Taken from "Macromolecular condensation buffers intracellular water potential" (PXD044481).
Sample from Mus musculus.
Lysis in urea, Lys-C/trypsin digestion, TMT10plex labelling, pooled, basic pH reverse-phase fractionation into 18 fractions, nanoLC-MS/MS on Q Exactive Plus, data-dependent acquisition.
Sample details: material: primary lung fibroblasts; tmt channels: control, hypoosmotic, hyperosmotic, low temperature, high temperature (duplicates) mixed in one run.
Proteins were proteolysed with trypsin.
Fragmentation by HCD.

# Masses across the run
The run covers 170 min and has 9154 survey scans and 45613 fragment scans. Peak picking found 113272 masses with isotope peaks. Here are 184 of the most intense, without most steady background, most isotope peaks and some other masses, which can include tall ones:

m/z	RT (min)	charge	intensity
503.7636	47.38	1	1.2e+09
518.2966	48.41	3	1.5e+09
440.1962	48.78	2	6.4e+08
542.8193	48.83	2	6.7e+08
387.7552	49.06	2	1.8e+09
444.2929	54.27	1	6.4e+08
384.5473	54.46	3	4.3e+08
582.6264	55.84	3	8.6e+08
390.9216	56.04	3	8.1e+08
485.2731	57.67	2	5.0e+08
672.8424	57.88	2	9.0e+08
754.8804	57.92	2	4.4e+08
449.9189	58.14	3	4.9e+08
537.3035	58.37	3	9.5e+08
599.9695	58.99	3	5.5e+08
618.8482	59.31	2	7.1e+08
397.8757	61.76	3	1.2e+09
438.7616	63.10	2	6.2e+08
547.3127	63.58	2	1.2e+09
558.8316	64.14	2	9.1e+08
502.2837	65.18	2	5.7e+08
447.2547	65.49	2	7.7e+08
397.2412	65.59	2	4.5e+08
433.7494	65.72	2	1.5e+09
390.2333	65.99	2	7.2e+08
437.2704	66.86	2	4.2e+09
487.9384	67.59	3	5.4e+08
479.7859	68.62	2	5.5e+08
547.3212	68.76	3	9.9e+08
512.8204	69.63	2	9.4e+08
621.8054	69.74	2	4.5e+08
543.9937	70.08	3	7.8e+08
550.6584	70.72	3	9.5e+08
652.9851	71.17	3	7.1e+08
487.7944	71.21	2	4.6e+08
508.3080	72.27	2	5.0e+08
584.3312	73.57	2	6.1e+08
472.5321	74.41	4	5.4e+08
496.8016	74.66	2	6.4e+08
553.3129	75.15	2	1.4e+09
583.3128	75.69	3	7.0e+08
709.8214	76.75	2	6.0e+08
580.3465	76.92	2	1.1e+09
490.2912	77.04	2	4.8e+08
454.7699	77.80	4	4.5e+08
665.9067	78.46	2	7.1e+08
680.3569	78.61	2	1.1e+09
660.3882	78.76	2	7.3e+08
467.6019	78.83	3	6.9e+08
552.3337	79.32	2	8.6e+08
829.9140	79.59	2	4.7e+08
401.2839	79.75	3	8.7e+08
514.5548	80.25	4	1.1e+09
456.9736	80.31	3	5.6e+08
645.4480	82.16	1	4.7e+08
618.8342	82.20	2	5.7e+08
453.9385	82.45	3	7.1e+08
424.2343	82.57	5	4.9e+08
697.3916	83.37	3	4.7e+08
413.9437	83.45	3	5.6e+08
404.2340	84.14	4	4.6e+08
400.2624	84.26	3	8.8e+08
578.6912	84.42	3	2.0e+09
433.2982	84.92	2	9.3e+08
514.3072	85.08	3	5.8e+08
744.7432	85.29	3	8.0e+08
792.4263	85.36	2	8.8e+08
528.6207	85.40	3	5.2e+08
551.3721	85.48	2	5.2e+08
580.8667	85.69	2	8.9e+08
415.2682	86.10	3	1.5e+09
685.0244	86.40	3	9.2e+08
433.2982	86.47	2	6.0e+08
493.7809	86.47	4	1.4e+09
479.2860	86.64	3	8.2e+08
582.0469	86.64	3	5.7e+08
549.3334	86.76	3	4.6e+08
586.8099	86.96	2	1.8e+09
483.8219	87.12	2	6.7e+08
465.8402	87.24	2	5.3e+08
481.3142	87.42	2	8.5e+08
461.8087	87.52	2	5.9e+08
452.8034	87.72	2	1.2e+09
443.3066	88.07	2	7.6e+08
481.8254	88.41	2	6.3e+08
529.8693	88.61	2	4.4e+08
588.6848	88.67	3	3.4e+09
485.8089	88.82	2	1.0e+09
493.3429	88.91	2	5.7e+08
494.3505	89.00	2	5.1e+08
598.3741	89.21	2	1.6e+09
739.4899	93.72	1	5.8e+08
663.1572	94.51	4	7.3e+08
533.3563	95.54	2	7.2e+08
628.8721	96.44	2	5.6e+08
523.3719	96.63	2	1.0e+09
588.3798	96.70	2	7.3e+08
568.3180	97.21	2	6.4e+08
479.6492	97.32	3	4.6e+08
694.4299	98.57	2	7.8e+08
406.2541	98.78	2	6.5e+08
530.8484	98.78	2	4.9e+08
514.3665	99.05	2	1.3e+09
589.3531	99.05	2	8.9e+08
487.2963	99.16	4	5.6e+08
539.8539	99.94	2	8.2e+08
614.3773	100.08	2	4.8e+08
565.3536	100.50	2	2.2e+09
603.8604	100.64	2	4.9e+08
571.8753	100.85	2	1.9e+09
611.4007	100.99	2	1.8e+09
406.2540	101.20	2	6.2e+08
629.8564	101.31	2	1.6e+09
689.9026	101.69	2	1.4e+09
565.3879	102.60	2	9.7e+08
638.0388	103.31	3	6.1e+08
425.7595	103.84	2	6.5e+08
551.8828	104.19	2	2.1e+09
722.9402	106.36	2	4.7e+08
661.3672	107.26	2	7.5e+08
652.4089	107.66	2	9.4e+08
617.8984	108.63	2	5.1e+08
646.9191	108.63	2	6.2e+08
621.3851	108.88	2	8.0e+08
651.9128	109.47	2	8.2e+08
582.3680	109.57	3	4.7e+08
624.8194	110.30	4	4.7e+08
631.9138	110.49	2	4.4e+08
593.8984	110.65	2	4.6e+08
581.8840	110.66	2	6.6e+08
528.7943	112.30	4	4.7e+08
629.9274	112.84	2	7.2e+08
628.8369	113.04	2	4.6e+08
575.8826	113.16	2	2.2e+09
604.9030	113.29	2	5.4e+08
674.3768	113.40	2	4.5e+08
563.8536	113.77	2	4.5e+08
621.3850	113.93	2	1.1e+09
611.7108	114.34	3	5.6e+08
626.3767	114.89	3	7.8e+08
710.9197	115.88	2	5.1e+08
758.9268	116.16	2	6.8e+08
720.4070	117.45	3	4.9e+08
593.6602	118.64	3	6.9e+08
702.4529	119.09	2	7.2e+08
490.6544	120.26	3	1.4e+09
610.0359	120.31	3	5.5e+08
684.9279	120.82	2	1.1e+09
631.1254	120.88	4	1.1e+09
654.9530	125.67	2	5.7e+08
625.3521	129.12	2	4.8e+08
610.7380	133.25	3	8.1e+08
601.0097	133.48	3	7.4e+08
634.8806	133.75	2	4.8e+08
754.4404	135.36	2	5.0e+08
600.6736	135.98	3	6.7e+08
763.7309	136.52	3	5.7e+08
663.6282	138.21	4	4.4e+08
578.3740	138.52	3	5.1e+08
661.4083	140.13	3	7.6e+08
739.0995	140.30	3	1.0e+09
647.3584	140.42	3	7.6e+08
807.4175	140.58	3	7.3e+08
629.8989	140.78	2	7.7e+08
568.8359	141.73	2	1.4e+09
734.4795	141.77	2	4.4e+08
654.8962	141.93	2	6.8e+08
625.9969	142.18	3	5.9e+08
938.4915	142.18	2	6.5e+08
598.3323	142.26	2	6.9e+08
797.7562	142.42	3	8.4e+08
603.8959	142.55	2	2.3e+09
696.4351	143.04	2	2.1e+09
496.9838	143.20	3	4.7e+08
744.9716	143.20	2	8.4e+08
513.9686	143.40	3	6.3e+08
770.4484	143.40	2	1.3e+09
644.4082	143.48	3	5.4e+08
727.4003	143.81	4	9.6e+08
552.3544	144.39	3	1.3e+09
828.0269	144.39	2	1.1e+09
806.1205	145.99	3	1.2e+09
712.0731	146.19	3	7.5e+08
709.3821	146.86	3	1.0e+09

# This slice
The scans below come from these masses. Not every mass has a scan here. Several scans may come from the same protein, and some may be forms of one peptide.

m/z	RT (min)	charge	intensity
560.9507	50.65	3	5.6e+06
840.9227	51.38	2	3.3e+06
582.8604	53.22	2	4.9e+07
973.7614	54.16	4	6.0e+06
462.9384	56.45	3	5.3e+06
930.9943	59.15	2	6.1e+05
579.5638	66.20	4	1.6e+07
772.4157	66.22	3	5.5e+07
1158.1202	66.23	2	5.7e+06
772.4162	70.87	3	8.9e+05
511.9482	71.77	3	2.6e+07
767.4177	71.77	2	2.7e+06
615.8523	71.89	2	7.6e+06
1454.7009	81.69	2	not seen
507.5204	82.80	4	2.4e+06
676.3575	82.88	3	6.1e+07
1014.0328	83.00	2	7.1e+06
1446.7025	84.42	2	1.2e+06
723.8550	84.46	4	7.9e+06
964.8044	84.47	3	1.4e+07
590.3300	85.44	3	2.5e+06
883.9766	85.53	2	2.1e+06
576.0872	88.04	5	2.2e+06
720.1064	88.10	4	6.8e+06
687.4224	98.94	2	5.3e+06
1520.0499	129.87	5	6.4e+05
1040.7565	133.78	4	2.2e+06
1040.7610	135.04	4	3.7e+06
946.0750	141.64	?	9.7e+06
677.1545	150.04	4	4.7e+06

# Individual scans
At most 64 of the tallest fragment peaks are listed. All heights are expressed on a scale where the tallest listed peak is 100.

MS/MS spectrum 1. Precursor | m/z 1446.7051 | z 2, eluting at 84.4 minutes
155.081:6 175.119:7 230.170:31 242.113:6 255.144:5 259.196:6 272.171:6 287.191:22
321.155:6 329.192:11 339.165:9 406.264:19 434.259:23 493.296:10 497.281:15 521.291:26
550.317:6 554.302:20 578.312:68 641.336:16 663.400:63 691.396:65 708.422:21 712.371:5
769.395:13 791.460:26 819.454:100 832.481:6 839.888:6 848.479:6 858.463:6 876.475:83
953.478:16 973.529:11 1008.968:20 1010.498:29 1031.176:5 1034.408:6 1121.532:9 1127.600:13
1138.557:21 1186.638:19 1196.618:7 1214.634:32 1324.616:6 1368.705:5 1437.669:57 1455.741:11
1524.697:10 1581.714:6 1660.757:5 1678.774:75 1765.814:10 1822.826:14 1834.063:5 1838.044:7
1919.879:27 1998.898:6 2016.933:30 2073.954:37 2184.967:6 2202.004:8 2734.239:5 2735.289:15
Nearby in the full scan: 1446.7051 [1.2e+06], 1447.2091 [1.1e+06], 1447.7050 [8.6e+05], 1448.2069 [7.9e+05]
Peptide: [TMT6plex]-GFSGLQGPPGSPGSP[Oxidation]GEQGPSGASGPAGPR
Reliability: probable
Source protein: Collagen alpha-1(I) chain (Col1a1, P11087)
Assigned peaks: 819.454 b6; 876.475 b7; 1678.774 y19; 578.312 b4; 691.396 b5; 663.400 a5; 1437.669 y16; 2073.954 y24; 1214.634 b11; 230.170 tag ion; 2016.933 y23; 1010.498 y12; 1919.879 y22; 521.291 b3; 791.460 a6; 434.259 b2; 287.191 b1; 1138.557 y13; 554.302 y6; 1008.968 y23++; 1186.638 a11; 406.264 a2; 953.478 y11; 641.336 y7; 497.281 y5; 1822.826 y21; 1127.600 b10; 769.395 y9; 973.529 b8; 329.192 y3; 1455.741 b14; 1524.697 y17; 493.296 a3; 1765.814 y20; 1121.532 y13-NH3; 339.165 int. PPGS; 2202.004 y25; 175.119 y1; 1196.618 b11-H2O; 2184.967 y25-NH3; 272.171 y2; 858.463 b7-H2O; 155.081 int. GP; 1581.714 y18; 1324.616 y15; 259.196 a1; 839.888 y19++; 550.317 a4; 848.479 a7; 242.113 int. PGS; 1660.757 y19-H2O; 712.371 y8; 255.144 y2-NH3; 1368.705 b13

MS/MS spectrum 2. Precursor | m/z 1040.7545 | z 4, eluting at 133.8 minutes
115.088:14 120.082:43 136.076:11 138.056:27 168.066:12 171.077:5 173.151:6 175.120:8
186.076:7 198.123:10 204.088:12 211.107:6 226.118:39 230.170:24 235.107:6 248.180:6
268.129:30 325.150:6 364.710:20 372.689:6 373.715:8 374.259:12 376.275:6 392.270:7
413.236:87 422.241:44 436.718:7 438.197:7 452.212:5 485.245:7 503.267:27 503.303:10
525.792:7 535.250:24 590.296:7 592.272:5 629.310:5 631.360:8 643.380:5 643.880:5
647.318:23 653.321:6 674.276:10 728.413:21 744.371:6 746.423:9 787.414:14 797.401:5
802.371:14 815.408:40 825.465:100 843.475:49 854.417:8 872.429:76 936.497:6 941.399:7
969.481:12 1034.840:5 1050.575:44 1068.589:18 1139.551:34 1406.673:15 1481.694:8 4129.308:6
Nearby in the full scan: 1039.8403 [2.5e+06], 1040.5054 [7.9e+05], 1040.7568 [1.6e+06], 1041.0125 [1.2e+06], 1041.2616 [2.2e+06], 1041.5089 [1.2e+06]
Peptide: [TMT6plex]-TGDSGPAGPP[Oxidation]GPP[Oxidation]GPP[Oxidation]GPPGPPSGGYDFSFLPQPP[Oxidation]QEK[TMT6plex]
Reliability: outside chance
Source protein: Collagen alpha-1(I) chain (Col1a1, P11087), if the peptide is right
Assigned peaks: 825.465 y5-H2O; 413.236 y5-H2O++; 872.429 b8; 843.475 y5; 422.241 y5++; 1050.575 y7-H2O; 120.082 immonium F; 815.408 b7; 226.118 int. PQ; 1139.551 b11; 268.129 int. GPP[Oxidation]; 503.267 b3; 230.170 tag ion; 535.250 int. PP[Oxidation]GPP[Oxidation]G; 647.318 b5; 728.413 y4-H2O; 364.710 y4-H2O++; 1068.589 y7; 1406.673 b14; 787.414 a7; 969.481 b9; 136.076 immonium Y; 198.123 int. PQ-CO; 746.423 y4; 854.417 b8-H2O; 373.715 y4++; 525.792 y7-H2O++; 590.296 b4; 438.197 int. P[Oxidation]GPP[Oxidation]G; 235.107 int. FS; 211.107 int. PP[Oxidation]; 325.150 int. GPP[Oxidation]G; 376.275 y1; 744.371 b6; 629.310 b5-H2O; 797.401 b7-H2O; 171.077 int. P[Oxidation]G

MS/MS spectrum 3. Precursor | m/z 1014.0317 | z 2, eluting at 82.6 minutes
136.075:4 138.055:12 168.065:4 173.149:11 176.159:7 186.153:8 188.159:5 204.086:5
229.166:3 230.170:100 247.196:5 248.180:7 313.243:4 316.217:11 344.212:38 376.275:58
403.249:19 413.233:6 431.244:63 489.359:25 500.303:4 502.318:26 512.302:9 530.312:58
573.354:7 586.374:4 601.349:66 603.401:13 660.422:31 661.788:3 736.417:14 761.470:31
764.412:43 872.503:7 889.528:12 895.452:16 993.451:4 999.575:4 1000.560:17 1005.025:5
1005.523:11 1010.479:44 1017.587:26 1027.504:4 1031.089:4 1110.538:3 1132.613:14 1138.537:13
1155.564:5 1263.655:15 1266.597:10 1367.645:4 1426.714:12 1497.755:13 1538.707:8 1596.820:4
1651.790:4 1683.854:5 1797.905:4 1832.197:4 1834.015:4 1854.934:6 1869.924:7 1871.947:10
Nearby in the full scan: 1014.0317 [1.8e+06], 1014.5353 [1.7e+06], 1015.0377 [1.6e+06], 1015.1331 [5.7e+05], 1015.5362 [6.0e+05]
Peptide: [TMT6plex]-NSVAYMDQQTGNLK[TMT6plex]
Reliability: secure
Source protein: Collagen alpha-1(I) chain (Col1a1, P11087)
Assigned peaks: 230.170 tag ion; 601.349 b4; 431.244 b2; 530.312 b3; 376.275 y1; 1010.479 b7; 764.412 b5; 344.212 b1; 761.470 y5; 660.422 y4; 502.318 a3; 1017.587 y7; 489.359 y2; 403.249 a2; 1000.560 y7-NH3; 895.452 b6; 1263.655 y9; 736.417 a5; 1132.613 y8; 1138.537 b8; 1497.755 y11; 603.401 y3; 1426.714 y10; 889.528 y6; 316.217 a1; 1005.523 prec-NH3++; 1266.597 b9; 512.302 b3-H2O; 1538.707 b12; 573.354 a4; 872.503 y6-NH3; 413.233 b2-H2O; 1683.854 y13; 1005.025 prec-H2O++; 1651.790 b13; 999.575 y7-H2O; 1596.820 y12; 1367.645 b10; 586.374 y3-NH3; 136.075 immonium Y; 993.451 b7-NH3; 1110.538 a8

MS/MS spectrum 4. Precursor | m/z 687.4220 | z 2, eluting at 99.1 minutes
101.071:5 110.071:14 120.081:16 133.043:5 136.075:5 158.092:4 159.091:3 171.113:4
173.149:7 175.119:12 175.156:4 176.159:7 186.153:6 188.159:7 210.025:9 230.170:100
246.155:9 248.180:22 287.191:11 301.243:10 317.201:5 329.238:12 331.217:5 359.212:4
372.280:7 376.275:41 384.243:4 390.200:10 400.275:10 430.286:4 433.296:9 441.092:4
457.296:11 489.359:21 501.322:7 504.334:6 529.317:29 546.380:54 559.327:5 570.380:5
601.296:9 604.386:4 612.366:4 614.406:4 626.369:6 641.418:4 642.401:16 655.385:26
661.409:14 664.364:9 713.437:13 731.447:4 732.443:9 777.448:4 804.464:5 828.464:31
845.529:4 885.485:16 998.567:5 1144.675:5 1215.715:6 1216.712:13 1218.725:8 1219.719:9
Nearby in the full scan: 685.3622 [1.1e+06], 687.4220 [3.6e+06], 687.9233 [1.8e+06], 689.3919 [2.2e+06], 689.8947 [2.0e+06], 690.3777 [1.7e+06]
Peptide: [TMT6plex]-VQLAEDLK[TMT6plex]
Reliability: secure
Source protein: Isoform 2 of Dynamin-like GTPase OPA1, mitochondrial (Opa1, P58281-2) (or a close relative)
Assigned peaks: 230.170 tag ion; 376.275 y1; 489.359 y2; 885.485 b6; 329.238 b1; 457.296 b2; 301.243 a1; 804.464 y5; 570.380 b3; 101.071 immonium Q; 998.567 b7; 604.386 y3; 641.418 b4

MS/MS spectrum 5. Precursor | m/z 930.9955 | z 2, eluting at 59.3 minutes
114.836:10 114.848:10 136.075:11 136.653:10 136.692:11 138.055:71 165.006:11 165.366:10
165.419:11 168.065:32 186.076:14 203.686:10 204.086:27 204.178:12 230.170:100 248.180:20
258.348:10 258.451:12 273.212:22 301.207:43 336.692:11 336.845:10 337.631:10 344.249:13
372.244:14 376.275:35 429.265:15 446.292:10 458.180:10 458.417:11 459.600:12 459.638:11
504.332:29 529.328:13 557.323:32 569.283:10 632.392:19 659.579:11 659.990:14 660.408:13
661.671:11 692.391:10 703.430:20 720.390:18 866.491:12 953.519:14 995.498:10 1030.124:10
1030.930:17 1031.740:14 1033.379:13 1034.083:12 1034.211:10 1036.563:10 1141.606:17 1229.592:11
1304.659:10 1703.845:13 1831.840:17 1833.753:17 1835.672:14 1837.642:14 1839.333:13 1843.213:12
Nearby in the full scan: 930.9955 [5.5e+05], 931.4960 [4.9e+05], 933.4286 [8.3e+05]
Peptide: [TMT6plex]-AAGQYSTSYAQQK[TMT6plex]
Reliability: secure
Source protein: Isoform 2 of Dynamin-like GTPase OPA1, mitochondrial (Opa1, P58281-2)
Assigned peaks: 230.170 tag ion; 301.207 b1; 376.275 y1; 557.323 b4; 504.332 y2; 273.212 a1; 703.430 y4; 632.392 y3; 720.390 b5; 1141.606 y8; 429.265 b3; 372.244 b2; 953.519 y6; 529.328 a4; 344.249 a2; 866.491 y5; 1229.592 b10; 136.075 immonium Y; 1304.659 y9; 692.391 a5; 1036.563 y7-H2O; 995.498 b8

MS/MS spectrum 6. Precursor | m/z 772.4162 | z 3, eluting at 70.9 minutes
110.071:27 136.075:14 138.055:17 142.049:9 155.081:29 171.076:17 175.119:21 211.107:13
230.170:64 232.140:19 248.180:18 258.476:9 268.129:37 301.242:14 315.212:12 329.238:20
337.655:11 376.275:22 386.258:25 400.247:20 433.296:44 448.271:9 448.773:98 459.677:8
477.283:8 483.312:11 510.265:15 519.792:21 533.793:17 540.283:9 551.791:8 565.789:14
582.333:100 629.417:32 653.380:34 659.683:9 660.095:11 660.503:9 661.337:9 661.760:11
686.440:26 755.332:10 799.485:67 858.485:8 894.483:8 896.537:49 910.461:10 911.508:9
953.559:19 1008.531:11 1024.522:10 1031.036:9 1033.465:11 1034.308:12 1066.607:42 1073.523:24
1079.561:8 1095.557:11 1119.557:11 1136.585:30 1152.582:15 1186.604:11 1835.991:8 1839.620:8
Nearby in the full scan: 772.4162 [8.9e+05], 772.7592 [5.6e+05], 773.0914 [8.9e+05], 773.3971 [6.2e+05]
Peptide: [TMT6plex]-VGPP[Oxidation]GPSGNAGP[Oxidation]P[Oxidation]GPP[Oxidation]GPVGK[TMT6plex]
Reliability: favoured
Source protein: Collagen alpha-1(I) chain (Col1a1, P11087), if the peptide is right
Assigned peaks: 448.773 y7++; 799.485 y6; 230.170 tag ion; 896.537 y7; 433.296 y2; 1066.607 y9; 268.129 int. GPP[Oxidation]; 653.380 b5; 629.417 y4; 1136.585 b11; 155.081 int. GP; 686.440 y5; 386.258 b2; 376.275 y1; 329.238 b1; 400.247 y6++; 953.559 y8; 171.076 int. P[Oxidation]G; 301.242 a1; 211.107 int. PP[Oxidation]; 315.212 y4++; 1008.531 b9; 483.312 b3; 1119.557 b11-NH3; 894.483 b8; 477.283 y8++; 1079.561 b10

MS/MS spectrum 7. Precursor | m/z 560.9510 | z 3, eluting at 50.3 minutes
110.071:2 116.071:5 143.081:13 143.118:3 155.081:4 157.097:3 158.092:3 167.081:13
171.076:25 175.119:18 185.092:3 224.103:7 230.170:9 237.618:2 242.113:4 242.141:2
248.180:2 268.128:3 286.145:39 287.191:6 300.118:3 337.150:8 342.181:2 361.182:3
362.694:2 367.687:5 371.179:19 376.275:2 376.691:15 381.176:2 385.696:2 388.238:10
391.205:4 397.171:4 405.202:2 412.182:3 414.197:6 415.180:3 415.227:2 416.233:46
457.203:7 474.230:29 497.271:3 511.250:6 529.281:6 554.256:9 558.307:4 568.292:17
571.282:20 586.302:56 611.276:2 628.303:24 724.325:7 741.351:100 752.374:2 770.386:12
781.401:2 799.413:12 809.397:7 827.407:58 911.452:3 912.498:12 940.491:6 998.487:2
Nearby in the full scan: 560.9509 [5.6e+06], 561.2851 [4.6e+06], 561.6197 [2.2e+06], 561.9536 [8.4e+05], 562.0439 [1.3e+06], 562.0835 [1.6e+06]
Peptide: [TMT6plex]-GEP[Oxidation]GPSGLP[Oxidation]GPP[Oxidation]GER
Reliability: probable
Source protein: Collagen alpha-1(I) chain (Col1a1, P11087)
Assigned peaks: 741.351 y7; 827.407 b7; 586.302 b4; 416.233 b2; 286.145 y5++; 474.230 y4; 171.076 int. P[Oxidation]G; 628.303 y6; 571.282 y5; 371.179 y7++; 175.119 y1; 568.292 b4-H2O; 167.081 int. PS-H2O; 143.081 int. P[Oxidation]G-CO; 799.413 a7; 770.386 b6; 912.498 a8; 388.238 a2; 554.256 y5-NH3; 230.170 tag ion; 809.397 b7-H2O; 724.325 y7-NH3; 457.203 y4-NH3; 224.103 int. GPS-H2O; 940.491 b8; 287.191 b1; 529.281 b3; 155.081 int. GP; 242.113 int. GPS; 397.171 int. EP[Oxidation]GP; 558.307 a4; 268.128 int. P[Oxidation]GP; 300.118 int. EP[Oxidation]G; 911.452 y9; 157.097 int. PS-CO; 158.092 y1-NH3; 185.092 int. PS; 412.182 int. P[Oxidation]GPSG; 361.182 y3; 237.618 y4++; 611.276 y6-NH3; 752.374 b6-H2O; 381.176 int. P[Oxidation]GPP[Oxidation]; 998.487 y10

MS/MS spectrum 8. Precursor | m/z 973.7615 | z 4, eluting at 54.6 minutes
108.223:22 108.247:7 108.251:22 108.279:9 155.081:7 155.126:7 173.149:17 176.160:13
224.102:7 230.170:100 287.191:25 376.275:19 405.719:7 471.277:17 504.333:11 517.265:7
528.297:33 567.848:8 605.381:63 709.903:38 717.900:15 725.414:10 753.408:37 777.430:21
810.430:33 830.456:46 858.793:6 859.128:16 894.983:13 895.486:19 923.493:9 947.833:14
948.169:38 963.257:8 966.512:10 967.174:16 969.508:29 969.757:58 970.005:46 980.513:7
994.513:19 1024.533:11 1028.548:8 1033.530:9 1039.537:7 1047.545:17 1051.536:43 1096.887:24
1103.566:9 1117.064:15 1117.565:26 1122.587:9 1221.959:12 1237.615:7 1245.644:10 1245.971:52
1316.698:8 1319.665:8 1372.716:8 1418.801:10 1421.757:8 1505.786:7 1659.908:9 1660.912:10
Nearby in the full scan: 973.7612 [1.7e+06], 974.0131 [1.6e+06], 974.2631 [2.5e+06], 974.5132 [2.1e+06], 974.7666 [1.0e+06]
Peptide: [TMT6plex]-GPSGPQGPSGPP[Oxidation]GP[Oxidation]K[TMT6plex]GNSGEP[Oxidation]GAP[Oxidation]GNK[TMT6plex]GDTGAK[TMT6plex]
Reliability: uncertain
Alternatives: [TMT6plex]-GPSGPQGPSGP[Oxidation]P[Oxidation]GPK[TMT6plex]GNSGEP[Oxidation]GAP[Oxidation]GNK[TMT6plex]GDTGAK[TMT6plex], outside chance
Positional isomers that this scan does not fully resolve.
Source protein: Collagen alpha-1(I) chain (Col1a1, P11087), if the peptide is right
Assigned peaks for the leading candidate: 230.170 tag ion; 605.381 y4; 969.757 prec-NH3++++ iso1; 830.456 y13++; 970.005 prec-NH3++++ iso2; 1051.536 b10; 709.903 y10++; 948.169 y23+++ iso1; 753.408 b6; 810.430 b7; 528.297 b4; 969.508 prec-NH3++++; 1117.565 b20++ iso1; 287.191 b1; 777.430 y6; 376.275 y1; 895.486 b15++ iso1; 994.513 b9; 471.277 b3; 859.128 y20+++ iso1; 1117.064 b20++; 947.833 y23+++; 894.983 b15++; 504.333 y3; 1418.801 y10; 966.512 a9; 725.414 a6; 1660.912 y13 iso1; 1033.530 b10-H2O; 923.493 b16++; 1659.908 y13; 567.848 y7++; 1372.716 y22++; 155.081 int. GP; 1237.615 b23++; 980.513 b17++; 858.793 y20+++

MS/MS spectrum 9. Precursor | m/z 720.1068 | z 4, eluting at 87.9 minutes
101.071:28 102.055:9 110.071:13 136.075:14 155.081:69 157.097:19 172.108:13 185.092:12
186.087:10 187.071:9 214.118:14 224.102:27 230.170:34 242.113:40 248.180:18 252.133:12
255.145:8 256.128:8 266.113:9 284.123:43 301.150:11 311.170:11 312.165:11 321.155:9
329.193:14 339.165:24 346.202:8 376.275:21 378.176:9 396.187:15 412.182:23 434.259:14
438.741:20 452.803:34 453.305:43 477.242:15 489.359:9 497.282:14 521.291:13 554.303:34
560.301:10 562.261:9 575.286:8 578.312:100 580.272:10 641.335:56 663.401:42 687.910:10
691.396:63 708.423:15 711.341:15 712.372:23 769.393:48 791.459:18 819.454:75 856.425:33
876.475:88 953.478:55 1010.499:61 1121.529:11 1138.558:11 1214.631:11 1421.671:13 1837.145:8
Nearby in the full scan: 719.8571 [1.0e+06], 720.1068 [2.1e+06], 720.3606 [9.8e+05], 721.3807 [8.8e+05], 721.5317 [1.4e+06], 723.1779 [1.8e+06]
Peptide: [TMT6plex]-GFSGLQGPPGSPGSPGEQGPSGASGPAGPR at M+1
Reliability: secure
Source protein: Collagen alpha-1(I) chain (Col1a1, P11087)
Assigned peaks: 578.312 b4; 876.475 b7; 819.454 b6; 155.081 int. GP; 691.396 b5; 1010.499 y12; 641.335 y7; 953.478 y11; 769.393 y9; 284.123 int. PGE; 663.401 a5; 242.113 int. PGS; 230.170 tag ion; 554.303 y6; 856.425 y10; 101.071 immonium Q; 224.102 int. PGS-H2O; 339.165 int. PPGS; 412.182 int. PGEQ; 712.372 y8; 157.097 int. SP-CO; 791.459 a6; 396.187 int. PGSPG; 711.341 y16++; 477.242 y11++; 329.193 y3; 434.259 b2; 497.282 y5; 521.291 b3; 1421.671 y16; 252.133 int. GPP; 185.092 int. SP; 1138.558 y13; 1121.529 y13-NH3; 1214.631 b11; 312.165 y3-NH3; 560.301 b4-H2O; 186.087 int. QG; 102.055 immonium E; 266.113 int. PGE-H2O; 187.071 int. GE; 255.145 y2-NH3

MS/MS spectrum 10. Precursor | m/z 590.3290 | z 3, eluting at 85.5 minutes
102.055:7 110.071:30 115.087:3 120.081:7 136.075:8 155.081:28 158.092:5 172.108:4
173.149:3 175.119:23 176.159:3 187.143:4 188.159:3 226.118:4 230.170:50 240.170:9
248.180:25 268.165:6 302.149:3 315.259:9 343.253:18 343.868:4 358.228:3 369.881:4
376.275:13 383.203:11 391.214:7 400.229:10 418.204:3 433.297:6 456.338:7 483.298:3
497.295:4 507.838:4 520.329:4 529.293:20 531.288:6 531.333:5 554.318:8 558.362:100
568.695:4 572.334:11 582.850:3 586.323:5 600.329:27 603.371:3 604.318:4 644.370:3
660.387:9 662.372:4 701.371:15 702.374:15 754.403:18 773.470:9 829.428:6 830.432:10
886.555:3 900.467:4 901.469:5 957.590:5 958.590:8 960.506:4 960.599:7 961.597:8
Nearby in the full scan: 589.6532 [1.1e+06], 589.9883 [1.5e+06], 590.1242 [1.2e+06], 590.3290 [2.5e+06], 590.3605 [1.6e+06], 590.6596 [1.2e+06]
Peptide: [TMT6plex]-GANGAPGIAGAPGFPGAR at M+2
Reliability: probable
Source protein: Collagen alpha-1(I) chain (Col1a1, P11087)
Assigned peaks: 230.170 tag ion; 600.329 b5; 175.119 y1; 529.293 b4; 754.403 b7; 702.374 y7 iso1; 701.371 y7; 572.334 a5; 383.203 y4-NH3; 400.229 y4; 830.432 y9 iso1; 120.081 immonium F; 829.428 y9; 268.165 int. PGI; 901.469 y10 iso1; 158.092 y1-NH3; 604.318 y6; 226.118 int. GAP; 900.467 y10; 358.228 b2; 302.149 int. PGF

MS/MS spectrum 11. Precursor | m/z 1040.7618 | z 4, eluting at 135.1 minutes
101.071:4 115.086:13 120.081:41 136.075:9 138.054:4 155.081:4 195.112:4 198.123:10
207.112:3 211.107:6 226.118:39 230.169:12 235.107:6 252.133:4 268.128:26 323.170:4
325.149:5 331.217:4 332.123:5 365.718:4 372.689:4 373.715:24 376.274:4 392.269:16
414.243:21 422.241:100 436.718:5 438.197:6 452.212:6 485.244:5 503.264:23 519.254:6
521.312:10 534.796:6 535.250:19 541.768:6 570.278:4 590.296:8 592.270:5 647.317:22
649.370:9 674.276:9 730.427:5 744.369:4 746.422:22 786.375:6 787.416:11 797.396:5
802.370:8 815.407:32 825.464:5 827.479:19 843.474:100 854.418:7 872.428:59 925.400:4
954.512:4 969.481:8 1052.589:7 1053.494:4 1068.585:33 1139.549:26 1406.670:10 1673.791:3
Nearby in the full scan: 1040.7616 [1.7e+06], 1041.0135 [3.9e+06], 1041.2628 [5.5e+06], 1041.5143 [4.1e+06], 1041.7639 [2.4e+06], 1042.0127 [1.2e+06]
Peptide: none found

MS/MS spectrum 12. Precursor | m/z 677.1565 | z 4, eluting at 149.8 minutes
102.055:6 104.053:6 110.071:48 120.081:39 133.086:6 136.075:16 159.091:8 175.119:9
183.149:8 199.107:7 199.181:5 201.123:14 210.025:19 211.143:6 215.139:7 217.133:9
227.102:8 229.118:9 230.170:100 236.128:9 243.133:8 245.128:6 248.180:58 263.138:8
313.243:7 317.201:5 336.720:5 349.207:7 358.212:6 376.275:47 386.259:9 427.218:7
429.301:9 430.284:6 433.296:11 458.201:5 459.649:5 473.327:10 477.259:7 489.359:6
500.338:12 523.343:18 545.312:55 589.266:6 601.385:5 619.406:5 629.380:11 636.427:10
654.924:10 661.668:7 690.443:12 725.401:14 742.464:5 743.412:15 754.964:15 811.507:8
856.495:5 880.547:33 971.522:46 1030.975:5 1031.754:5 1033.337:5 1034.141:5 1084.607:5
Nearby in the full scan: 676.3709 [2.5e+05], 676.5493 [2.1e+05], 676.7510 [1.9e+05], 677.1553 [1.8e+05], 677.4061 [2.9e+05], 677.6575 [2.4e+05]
Peptide: [TMT6plex]-SLDPTLDILEAAK[TMT6plex]PFLFK[TMT6plex]
Reliability: secure
Source protein: Uncharacterized aarF domain-containing protein kinase 2 (Adck2, Q6NSR3)
Assigned peaks: 230.170 tag ion; 545.312 b3; 376.275 y1; 971.522 b7; 120.081 immonium F; 880.547 y5; 523.343 y2; 743.412 b5; 754.964 y9++; 725.401 b5-H2O; 500.338 int. AAK[TMT6plex]; 690.443 y8++; 629.380 int. EAAK[TMT6plex]; 654.924 y7++; 636.427 y3; 811.507 y10++; 427.218 int. LDPT; 358.212 int. PFL; 430.284 b2; 102.055 immonium E; 317.201 b1; 1084.607 b8; 856.495 b6; 619.406 y6++

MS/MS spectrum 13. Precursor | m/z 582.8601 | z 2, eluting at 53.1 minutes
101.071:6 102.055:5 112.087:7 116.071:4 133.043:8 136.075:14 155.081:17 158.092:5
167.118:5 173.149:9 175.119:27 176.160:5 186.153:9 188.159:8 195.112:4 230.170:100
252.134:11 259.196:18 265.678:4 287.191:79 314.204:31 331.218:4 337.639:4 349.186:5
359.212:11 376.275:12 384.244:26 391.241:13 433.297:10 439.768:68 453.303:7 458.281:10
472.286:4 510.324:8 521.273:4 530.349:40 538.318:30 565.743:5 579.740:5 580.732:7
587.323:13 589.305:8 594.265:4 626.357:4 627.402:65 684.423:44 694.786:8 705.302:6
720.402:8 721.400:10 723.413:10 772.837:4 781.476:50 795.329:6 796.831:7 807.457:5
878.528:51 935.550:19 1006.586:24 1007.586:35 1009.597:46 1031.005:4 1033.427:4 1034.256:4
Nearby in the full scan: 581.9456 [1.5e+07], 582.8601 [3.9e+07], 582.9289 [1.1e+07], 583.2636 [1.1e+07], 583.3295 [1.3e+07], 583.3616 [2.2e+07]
Peptide: [TMT6plex]-GPPGPPGK[TMT6plex]
Reliability: secure
Source protein: Collagen alpha-1(I) chain (Col1a1, P11087) (or a close relative)
Assigned peaks: 230.170 tag ion; 287.191 b1; 439.768 y7++; 627.402 y4; 878.528 y7; 781.476 y6; 684.423 y5; 530.349 y3; 314.204 y4++; 538.318 b4; 384.244 b2; 259.196 a1; 155.081 int. PG; 391.241 y6++; 376.275 y1; 252.134 int. PPG; 433.297 y2; 510.324 a4; 453.303 a3; 349.186 int. PPGP; 167.118 int. PP-CO; 195.112 int. PP

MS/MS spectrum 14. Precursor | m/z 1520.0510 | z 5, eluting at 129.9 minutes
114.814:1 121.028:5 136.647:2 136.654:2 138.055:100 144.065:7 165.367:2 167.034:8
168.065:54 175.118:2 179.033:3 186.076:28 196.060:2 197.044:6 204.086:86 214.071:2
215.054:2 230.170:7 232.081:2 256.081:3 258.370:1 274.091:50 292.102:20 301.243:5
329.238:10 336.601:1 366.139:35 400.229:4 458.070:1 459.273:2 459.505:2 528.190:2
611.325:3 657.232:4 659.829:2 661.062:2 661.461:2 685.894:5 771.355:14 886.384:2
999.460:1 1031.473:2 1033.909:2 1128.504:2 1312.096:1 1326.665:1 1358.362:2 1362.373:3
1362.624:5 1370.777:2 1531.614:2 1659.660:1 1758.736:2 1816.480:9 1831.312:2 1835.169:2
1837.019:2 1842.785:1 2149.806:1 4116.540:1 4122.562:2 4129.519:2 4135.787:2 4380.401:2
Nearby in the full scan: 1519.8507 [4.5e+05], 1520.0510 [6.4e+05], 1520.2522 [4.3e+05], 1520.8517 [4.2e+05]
Peptide: unknown

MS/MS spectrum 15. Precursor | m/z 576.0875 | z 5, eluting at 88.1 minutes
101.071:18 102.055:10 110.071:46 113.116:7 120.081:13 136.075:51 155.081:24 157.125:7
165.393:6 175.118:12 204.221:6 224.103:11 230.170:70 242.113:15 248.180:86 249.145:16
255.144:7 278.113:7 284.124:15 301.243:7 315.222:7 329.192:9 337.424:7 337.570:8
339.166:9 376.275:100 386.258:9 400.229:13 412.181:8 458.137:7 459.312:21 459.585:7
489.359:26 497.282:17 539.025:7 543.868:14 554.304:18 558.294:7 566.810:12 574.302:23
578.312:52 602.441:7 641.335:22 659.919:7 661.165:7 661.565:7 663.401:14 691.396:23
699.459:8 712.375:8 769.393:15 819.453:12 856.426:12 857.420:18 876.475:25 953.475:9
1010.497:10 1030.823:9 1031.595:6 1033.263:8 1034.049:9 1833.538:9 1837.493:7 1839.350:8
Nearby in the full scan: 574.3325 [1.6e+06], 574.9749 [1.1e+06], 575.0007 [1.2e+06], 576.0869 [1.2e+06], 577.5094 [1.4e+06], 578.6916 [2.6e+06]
Against scan 1, the neutral mass is about 15.99 Da lighter. The peaks in common include that scan's y3, y5, y6, y7, y8, y9, y11 and y12.
Peptide: [TMT6plex]-GFSGLQGPPGSPGSPGEQGPSGASGPAGPR
Reliability: secure
Source protein: Collagen alpha-1(I) chain (Col1a1, P11087)
Assigned peaks: 230.170 tag ion; 578.312 b4; 876.475 b7; 691.396 b5; 641.335 y7; 554.304 y6; 101.071 immonium Q; 497.282 y5; 249.145 y5++; 284.124 int. PGE; 242.113 int. PGS; 769.393 y9; 663.401 a5; 120.081 immonium F; 400.229 y4; 819.453 b6; 856.426 y10; 175.118 y1; 224.103 int. PGS-H2O; 102.055 immonium E; 1010.497 y12; 329.192 y3; 953.475 y11; 339.166 int. PPGS; 412.181 int. PGEQ; 712.375 y8; 255.144 y2-NH3

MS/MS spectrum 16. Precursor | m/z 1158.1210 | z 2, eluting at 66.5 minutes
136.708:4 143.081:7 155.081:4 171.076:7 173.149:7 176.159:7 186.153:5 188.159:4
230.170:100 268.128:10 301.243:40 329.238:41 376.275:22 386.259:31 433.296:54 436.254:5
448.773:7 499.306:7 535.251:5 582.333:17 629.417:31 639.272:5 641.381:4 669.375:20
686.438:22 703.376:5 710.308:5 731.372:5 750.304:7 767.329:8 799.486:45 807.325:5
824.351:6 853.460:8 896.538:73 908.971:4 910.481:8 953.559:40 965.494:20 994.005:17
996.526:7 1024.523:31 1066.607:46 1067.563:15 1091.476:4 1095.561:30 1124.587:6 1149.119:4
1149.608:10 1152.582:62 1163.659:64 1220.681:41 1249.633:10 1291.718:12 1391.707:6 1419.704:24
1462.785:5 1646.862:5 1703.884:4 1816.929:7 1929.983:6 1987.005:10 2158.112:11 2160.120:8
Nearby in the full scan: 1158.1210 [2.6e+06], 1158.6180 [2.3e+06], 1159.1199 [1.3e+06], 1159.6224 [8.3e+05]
Peptide: [TMT6plex]-VGP[Oxidation]P[Oxidation]GPSGNAGPP[Oxidation]GPP[Oxidation]GPVGK[TMT6plex]
Reliability: probable
Source protein: Collagen alpha-1(I) chain (Col1a1, P11087)
Assigned peaks: 230.170 tag ion; 896.538 y7; 1163.659 y10; 1152.582 b11; 433.296 y2; 1066.607 y9; 799.486 y6; 1220.681 y11; 329.238 b1; 953.559 y8; 301.243 a1; 386.259 b2; 1024.523 b9; 629.417 y4; 1095.561 b10; 1419.704 b14; 686.438 y5; 376.275 y1; 965.494 y19++; 669.375 b5; 582.333 y10++; 994.005 y20++; 1067.563 a10; 1291.718 y12; 1249.633 b12; 1987.005 y20; 268.128 int. P[Oxidation]GP; 1149.608 prec-NH3++; 853.460 b7; 910.481 b8; 499.306 b3; 171.076 int. GP[Oxidation]; 1816.929 y18; 143.081 int. GP[Oxidation]-CO; 996.526 a9; 1929.983 y19; 1391.707 a14; 1124.587 a11; 1462.785 y14; 1646.862 y16; 535.251 int. PP[Oxidation]GPP[Oxidation]G; 1149.119 prec-H2O++; 908.971 y18++; 1703.884 y17; 155.081 int. GP; 641.381 a5

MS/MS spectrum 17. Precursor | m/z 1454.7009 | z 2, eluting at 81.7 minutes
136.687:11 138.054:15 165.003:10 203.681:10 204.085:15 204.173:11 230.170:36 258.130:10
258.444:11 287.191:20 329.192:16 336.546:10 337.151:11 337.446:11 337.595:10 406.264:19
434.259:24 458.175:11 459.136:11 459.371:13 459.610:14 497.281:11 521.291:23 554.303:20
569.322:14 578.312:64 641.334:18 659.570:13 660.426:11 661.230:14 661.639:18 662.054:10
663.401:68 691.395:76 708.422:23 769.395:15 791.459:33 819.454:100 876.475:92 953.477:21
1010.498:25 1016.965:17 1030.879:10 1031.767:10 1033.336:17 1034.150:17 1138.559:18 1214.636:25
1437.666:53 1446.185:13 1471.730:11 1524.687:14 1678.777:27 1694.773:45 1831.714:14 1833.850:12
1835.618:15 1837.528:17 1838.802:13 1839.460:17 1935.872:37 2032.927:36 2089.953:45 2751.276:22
Relative to scan 1, this peptide measures about 15.99 Da heavier. The peaks in common include scan 1's y6, y7, y9, y11, y12, y13, y16 and y17. Shifted by that mass, divided by the ion's charge: scan 1's b14 to 1471.730, y19 to 1694.773, y22 to 1935.872, y23 to 2032.927, y23++ to 1016.965.
Peptide: [TMT6plex]-GFSGLQGPPGSP[Oxidation]GSP[Oxidation]GEQGPSGASGPAGPR
Reliability: favoured
Source protein: Collagen alpha-1(I) chain (Col1a1, P11087), if the peptide is right
Assigned peaks: 819.454 b6; 876.475 b7; 691.395 b5; 663.401 a5; 578.312 b4; 1437.666 y16; 1694.773 y19; 2089.953 y24; 1935.872 y22; 2032.927 y23; 230.170 tag ion; 791.459 a6; 1010.498 y12; 1214.636 b11; 434.259 b2; 521.291 b3; 953.477 y11; 554.303 y6; 287.191 b1; 406.264 a2; 641.334 y7; 1138.559 y13; 1016.965 y23++; 329.192 y3; 769.395 y9; 1524.687 y17; 1446.185 prec-NH3++; 1471.730 b14; 497.281 y5

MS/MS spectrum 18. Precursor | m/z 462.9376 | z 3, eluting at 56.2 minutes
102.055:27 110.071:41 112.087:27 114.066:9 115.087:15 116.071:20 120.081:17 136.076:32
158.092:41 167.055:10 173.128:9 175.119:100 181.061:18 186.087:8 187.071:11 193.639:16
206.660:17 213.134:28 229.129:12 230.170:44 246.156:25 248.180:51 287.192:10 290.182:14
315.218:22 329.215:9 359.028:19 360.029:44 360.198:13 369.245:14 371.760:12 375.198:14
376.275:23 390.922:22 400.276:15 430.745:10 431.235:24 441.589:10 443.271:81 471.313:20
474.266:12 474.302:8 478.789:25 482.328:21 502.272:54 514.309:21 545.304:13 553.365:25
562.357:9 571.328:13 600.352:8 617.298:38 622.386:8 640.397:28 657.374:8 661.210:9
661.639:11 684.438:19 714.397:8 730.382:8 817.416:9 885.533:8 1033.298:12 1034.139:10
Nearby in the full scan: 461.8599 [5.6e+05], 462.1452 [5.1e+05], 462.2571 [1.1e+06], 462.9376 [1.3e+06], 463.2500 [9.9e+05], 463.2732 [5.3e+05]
Peptide: [TMT6plex]-RIASLDAANAR
Reliability: secure
Source protein: Disabled homolog 2-interacting protein (Dab2ip, Q3UHC7)
Assigned peaks: 175.119 y1; 443.271 b6++; 502.272 y5; 230.170 tag ion; 158.092 y1-NH3; 617.298 y6; 640.397 b4-NH3; 112.087 immonium R-NH3; 478.789 b7++; 553.365 b3-NH3; 246.156 y2; 431.235 y4; 514.309 b8++; 482.328 b2-NH3; 193.639 b1++; 360.198 y3; 571.328 b9++; 229.129 y2-NH3; 187.071 int. DA; 329.215 b4++; 817.416 y8; 730.382 y7; 885.533 b6; 186.087 int. AN
Likely also present: [TMT6plex]-GLAEGGEAVEAR (3+, m/z 463.25): 375.198 y3; 400.276 b2; 471.313 b3; 474.266 y4; 545.304 y5; 600.352 b4; 657.374 b5; 714.397 b6

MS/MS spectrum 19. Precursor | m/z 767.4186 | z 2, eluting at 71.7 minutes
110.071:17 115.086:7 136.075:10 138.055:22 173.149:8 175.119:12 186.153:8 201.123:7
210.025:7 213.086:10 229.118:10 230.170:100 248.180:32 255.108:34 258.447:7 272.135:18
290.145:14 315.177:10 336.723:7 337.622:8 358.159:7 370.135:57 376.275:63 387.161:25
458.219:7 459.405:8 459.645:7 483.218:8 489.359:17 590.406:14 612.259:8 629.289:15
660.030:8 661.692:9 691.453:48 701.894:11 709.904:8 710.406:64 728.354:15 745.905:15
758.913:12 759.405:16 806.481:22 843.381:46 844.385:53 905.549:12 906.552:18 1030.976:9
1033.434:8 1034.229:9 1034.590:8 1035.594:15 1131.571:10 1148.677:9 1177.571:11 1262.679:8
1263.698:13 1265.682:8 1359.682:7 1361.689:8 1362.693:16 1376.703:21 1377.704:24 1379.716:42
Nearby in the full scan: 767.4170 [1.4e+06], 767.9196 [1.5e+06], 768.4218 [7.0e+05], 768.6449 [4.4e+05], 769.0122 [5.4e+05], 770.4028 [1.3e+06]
Peptide: DRDLEVDTTLK[TMT6plex]
Reliability: secure
Source protein: Collagen alpha-1(I) chain (Col1a1, P11087)
Assigned peaks: 230.170 tag ion; 376.275 y1; 370.135 b3-NH3; 691.453 y4; 843.381 b7; 255.108 b2-NH3; 387.161 b3; 806.481 y5; 272.135 b2; 489.359 y2; 629.289 b5; 728.354 b6; 590.406 y3; 905.549 y6; 483.218 b4-NH3; 1034.590 y7; 709.904 y10++; 612.259 b5-NH3; 358.159 int. DLE

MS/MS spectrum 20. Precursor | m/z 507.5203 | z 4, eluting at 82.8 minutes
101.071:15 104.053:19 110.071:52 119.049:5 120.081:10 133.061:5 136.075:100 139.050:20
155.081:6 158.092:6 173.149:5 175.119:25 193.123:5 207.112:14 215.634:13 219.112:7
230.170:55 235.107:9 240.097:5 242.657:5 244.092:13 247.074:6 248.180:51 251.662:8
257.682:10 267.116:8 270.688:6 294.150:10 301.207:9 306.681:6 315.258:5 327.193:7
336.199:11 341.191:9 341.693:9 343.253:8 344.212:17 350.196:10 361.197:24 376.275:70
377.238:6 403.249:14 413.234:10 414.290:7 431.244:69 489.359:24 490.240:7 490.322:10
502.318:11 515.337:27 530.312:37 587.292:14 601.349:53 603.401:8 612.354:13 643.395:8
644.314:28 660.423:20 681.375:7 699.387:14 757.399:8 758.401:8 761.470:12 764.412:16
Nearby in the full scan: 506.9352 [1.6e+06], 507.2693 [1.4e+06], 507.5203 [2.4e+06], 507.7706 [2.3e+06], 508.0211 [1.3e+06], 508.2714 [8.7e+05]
The same neutral mass as scan 3, in a different charge state and at about the same time. Recurring here: scan 3's b3, b4, b5, y1, y2, y3, y4 and y5.
Peptide: [TMT6plex]-NSVAYMDQQTGNLK[TMT6plex]
Reliability: secure
Source protein: Collagen alpha-1(I) chain (Col1a1, P11087)
Assigned peaks: 136.075 immonium Y; 376.275 y1; 431.244 b2; 230.170 tag ion; 601.349 b4; 530.312 b3; 489.359 y2; 660.423 y4; 104.053 immonium M; 344.212 b1; 764.412 b5; 101.071 immonium Q; 403.249 a2; 207.112 int. AY-CO; 244.092 int. DQ; 761.470 y5; 502.318 a3; 413.234 b2-H2O; 235.107 int. AY; 603.401 y3; 643.395 y4-NH3; 247.074 int. MD

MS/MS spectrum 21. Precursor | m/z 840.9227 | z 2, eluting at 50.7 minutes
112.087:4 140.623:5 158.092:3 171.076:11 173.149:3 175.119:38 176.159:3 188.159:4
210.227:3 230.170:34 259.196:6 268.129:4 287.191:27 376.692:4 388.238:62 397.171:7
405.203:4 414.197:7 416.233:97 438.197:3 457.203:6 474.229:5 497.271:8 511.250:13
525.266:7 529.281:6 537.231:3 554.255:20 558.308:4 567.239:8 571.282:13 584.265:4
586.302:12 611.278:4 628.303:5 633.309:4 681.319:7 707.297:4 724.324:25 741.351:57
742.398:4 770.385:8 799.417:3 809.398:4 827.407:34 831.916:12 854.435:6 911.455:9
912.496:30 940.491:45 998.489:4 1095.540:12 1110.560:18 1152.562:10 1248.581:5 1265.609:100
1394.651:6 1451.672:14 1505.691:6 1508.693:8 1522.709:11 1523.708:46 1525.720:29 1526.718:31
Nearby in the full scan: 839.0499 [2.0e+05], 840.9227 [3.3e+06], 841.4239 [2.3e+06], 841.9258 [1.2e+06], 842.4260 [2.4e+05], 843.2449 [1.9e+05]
Same neutral mass as scan 7, in a different charge state and at about the same time. Recurring here: scan 7's b8, y1, y4, y5, y6, y7, y9 and y10.
Peptide: [TMT6plex]-GEP[Oxidation]GPSGLP[Oxidation]GPP[Oxidation]GER
Reliability: favoured
Source protein: Collagen alpha-1(I) chain (Col1a1, P11087), if the peptide is right
Assigned peaks: 1265.609 y13; 416.233 b2; 388.238 a2; 741.351 y7; 940.491 b8; 175.119 y1; 827.407 b7; 230.170 tag ion; 912.496 a8; 287.191 b1; 724.324 y7-NH3; 554.255 y5-NH3; 1110.560 b10; 571.282 y5; 831.916 prec-H2O++; 586.302 b4; 1095.540 y11; 171.076 int. P[Oxidation]G; 1152.562 y12; 911.455 y9; 770.385 b6; 567.239 int. P[Oxidation]GPP[Oxidation]GE; 397.171 int. EP[Oxidation]GP; 525.266 int. P[Oxidation]GPSGL; 259.196 a1; 1394.651 y14; 457.203 y4-NH3; 529.281 b3; 854.435 y8; 628.303 y6; 474.229 y4; 1248.581 y13-NH3; 611.278 y6-NH3; 998.489 y10; 633.309 y13++; 268.129 int. P[Oxidation]GP; 809.398 b7-H2O; 558.308 a4; 112.087 immonium R-NH3; 438.197 int. P[Oxidation]GPP[Oxidation]G; 158.092 y1-NH3; 799.417 a7

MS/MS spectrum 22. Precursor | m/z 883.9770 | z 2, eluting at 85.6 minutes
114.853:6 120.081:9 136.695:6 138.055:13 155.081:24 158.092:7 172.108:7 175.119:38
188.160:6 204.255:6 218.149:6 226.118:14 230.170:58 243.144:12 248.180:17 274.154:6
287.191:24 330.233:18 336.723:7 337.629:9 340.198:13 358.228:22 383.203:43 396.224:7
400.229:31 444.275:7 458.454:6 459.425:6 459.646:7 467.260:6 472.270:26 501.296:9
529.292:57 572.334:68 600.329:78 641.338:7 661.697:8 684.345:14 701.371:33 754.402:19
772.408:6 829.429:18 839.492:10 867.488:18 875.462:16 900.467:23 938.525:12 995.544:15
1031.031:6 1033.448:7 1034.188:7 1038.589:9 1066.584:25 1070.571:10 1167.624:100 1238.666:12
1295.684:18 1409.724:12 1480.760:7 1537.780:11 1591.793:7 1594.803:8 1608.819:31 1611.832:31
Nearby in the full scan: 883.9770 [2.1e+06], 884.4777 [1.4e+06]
Peptide: [TMT6plex]-GANGAPGIAGAPGFPGAR
Reliability: secure
Source protein: Collagen alpha-1(I) chain (Col1a1, P11087)
Assigned peaks: 1167.624 y13; 600.329 b5; 572.334 a5; 230.170 tag ion; 529.292 b4; 383.203 y4-NH3; 175.119 y1; 701.371 y7; 400.229 y4; 472.270 b3; 1066.584 b11; 287.191 b1; 155.081 int. PG; 900.467 y10; 358.228 b2; 754.402 b7; 330.233 a2; 867.488 b8; 1295.684 y15; 829.429 y9; 875.462 prec-NH3++; 995.544 b10; 684.345 y7-NH3; 226.118 int. GAP; 1409.724 y16; 1238.666 y14; 938.525 b9; 1070.571 y12; 839.492 a8; 1038.589 a11; 501.296 a4; 120.081 immonium F; 444.275 a3; 1480.760 y17; 158.092 y1-NH3; 396.224 int. PGIAG; 772.408 y8; 467.260 int. PGIAGA

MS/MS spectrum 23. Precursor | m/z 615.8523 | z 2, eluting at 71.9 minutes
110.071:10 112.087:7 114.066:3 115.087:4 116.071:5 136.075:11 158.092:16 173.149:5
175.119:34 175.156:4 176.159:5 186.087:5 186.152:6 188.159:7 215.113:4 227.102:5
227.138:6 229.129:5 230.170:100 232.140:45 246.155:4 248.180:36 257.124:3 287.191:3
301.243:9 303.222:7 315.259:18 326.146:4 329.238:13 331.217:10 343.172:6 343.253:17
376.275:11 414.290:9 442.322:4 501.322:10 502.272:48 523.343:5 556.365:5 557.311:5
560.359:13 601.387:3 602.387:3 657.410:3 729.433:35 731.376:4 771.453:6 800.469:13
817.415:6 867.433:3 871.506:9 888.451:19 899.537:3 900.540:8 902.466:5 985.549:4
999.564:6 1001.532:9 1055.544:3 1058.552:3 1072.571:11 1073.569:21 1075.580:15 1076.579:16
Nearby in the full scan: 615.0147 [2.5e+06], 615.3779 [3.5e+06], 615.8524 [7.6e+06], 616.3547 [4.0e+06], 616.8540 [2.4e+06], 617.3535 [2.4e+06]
Against scan 18, this peptide measures about 156.10 Da lighter. Shared peaks include scan 18's y1, y2, y5 and y8. Shifted by that mass: scan 18's b6 to 729.433 (b5 here).
Peptide: [TMT6plex]-IASLDAANAR
Reliability: secure
Source protein: Disabled homolog 2-interacting protein (Dab2ip, Q3UHC7)
Assigned peaks: 230.170 tag ion; 502.272 y5; 729.433 b5; 175.119 y1; 888.451 y9; 315.259 a1; 343.253 b1; 158.092 y1-NH3; 800.469 b6; 501.322 b3; 871.506 b7; 414.290 b2; 112.087 immonium R-NH3; 817.415 y8; 343.172 y3-NH3; 229.129 y2-NH3; 985.549 b8; 246.155 y2; 257.124 int. AAN

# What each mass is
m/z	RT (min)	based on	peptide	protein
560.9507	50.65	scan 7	[TMT6plex]-GEP[Oxidation]GPSGLP[Oxidation]GPP[Oxidation]GER	Col1a1
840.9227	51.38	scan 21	[TMT6plex]-GEP[Oxidation]GPSGLP[Oxidation]GPP[Oxidation]GER (uncertain)	Col1a1, if the peptide is right
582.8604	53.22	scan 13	[TMT6plex]-GPPGPPGK[TMT6plex]	Col1a1 (or a close relative)
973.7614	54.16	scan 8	[TMT6plex]-GPSGPQGPSGPP[Oxidation]GP[Oxidation]K[TMT6plex]GNSGEP[Oxidation]GAP[Oxidation]GNK[TMT6plex]GDTGAK[TMT6plex] (only a guess)	Col1a1, if the peptide is right
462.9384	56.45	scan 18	[TMT6plex]-RIASLDAANAR	Dab2ip
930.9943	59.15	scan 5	[TMT6plex]-AAGQYSTSYAQQK[TMT6plex]	Opa1
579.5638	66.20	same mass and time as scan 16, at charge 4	[TMT6plex]-VGP[Oxidation]P[Oxidation]GPSGNAGPP[Oxidation]GPP[Oxidation]GPVGK[TMT6plex]	Col1a1
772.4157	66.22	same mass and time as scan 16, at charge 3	[TMT6plex]-VGP[Oxidation]P[Oxidation]GPSGNAGPP[Oxidation]GPP[Oxidation]GPVGK[TMT6plex]	Col1a1
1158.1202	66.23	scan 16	[TMT6plex]-VGP[Oxidation]P[Oxidation]GPSGNAGPP[Oxidation]GPP[Oxidation]GPVGK[TMT6plex]	Col1a1
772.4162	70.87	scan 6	[TMT6plex]-VGPP[Oxidation]GPSGNAGP[Oxidation]P[Oxidation]GPP[Oxidation]GPVGK[TMT6plex] (uncertain)	Col1a1, if the peptide is right
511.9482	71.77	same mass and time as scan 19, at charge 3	DRDLEVDTTLK[TMT6plex]	Col1a1
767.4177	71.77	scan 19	DRDLEVDTTLK[TMT6plex]	Col1a1
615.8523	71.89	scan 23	[TMT6plex]-IASLDAANAR	Dab2ip
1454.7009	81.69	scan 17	[TMT6plex]-GFSGLQGPPGSP[Oxidation]GSP[Oxidation]GEQGPSGASGPAGPR (uncertain)	Col1a1, if the peptide is right
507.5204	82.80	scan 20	[TMT6plex]-NSVAYMDQQTGNLK[TMT6plex]	Col1a1
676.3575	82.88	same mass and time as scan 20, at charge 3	[TMT6plex]-NSVAYMDQQTGNLK[TMT6plex]	Col1a1
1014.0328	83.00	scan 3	[TMT6plex]-NSVAYMDQQTGNLK[TMT6plex]	Col1a1
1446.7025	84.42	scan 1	[TMT6plex]-GFSGLQGPPGSPGSP[Oxidation]GEQGPSGASGPAGPR	Col1a1
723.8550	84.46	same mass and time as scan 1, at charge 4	[TMT6plex]-GFSGLQGPPGSPGSP[Oxidation]GEQGPSGASGPAGPR	Col1a1
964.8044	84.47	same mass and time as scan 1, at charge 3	[TMT6plex]-GFSGLQGPPGSPGSP[Oxidation]GEQGPSGASGPAGPR	Col1a1
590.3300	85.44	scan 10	[TMT6plex]-GANGAPGIAGAPGFPGAR at M+2	Col1a1
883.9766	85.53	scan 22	[TMT6plex]-GANGAPGIAGAPGFPGAR	Col1a1
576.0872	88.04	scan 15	[TMT6plex]-GFSGLQGPPGSPGSPGEQGPSGASGPAGPR	Col1a1
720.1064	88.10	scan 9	[TMT6plex]-GFSGLQGPPGSPGSPGEQGPSGASGPAGPR at M+1	Col1a1
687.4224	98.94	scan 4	[TMT6plex]-VQLAEDLK[TMT6plex]	Opa1 (or a close relative)
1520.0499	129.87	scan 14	unlabelled	-
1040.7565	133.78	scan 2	[TMT6plex]-TGDSGPAGPP[Oxidation]GPP[Oxidation]GPP[Oxidation]GPPGPPSGGYDFSFLPQPP[Oxidation]QEK[TMT6plex] (only a guess)	Col1a1, if the peptide is right
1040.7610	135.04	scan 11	unlabelled	-
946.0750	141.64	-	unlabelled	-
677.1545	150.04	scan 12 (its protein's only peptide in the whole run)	[TMT6plex]-SLDPTLDILEAAK[TMT6plex]PFLFK[TMT6plex]	Adck2 (rests on one peptide)

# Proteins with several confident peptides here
- Scans 1, 3, 7, 9, 10, 13, 15, 16, 19, 20 and 22: 7 peptides of Collagen alpha-1(I) chain (Col1a1, P11087). These scans cover residues 210-217, 387-404, 462-476, 872-892, 1101-1130, 1215-1225 and 1361-1374 of its 1453 residues. 1 of the peptides could also come from a close relative. Scans 2, 6, 8, 17 and 21 may belong here too.
- Scans 4 and 5: 2 peptides of Isoform 2 of Dynamin-like GTPase OPA1, mitochondrial (Opa1, P58281-2). These scans cover residues 231-243 and 970-977 of its 997 residues. 1 of the peptides could also come from a close relative.
- Scans 18 and 23: 2 peptides of Disabled homolog 2-interacting protein (Dab2ip, Q3UHC7). These scans cover residues 1137-1147 of its 1189 residues.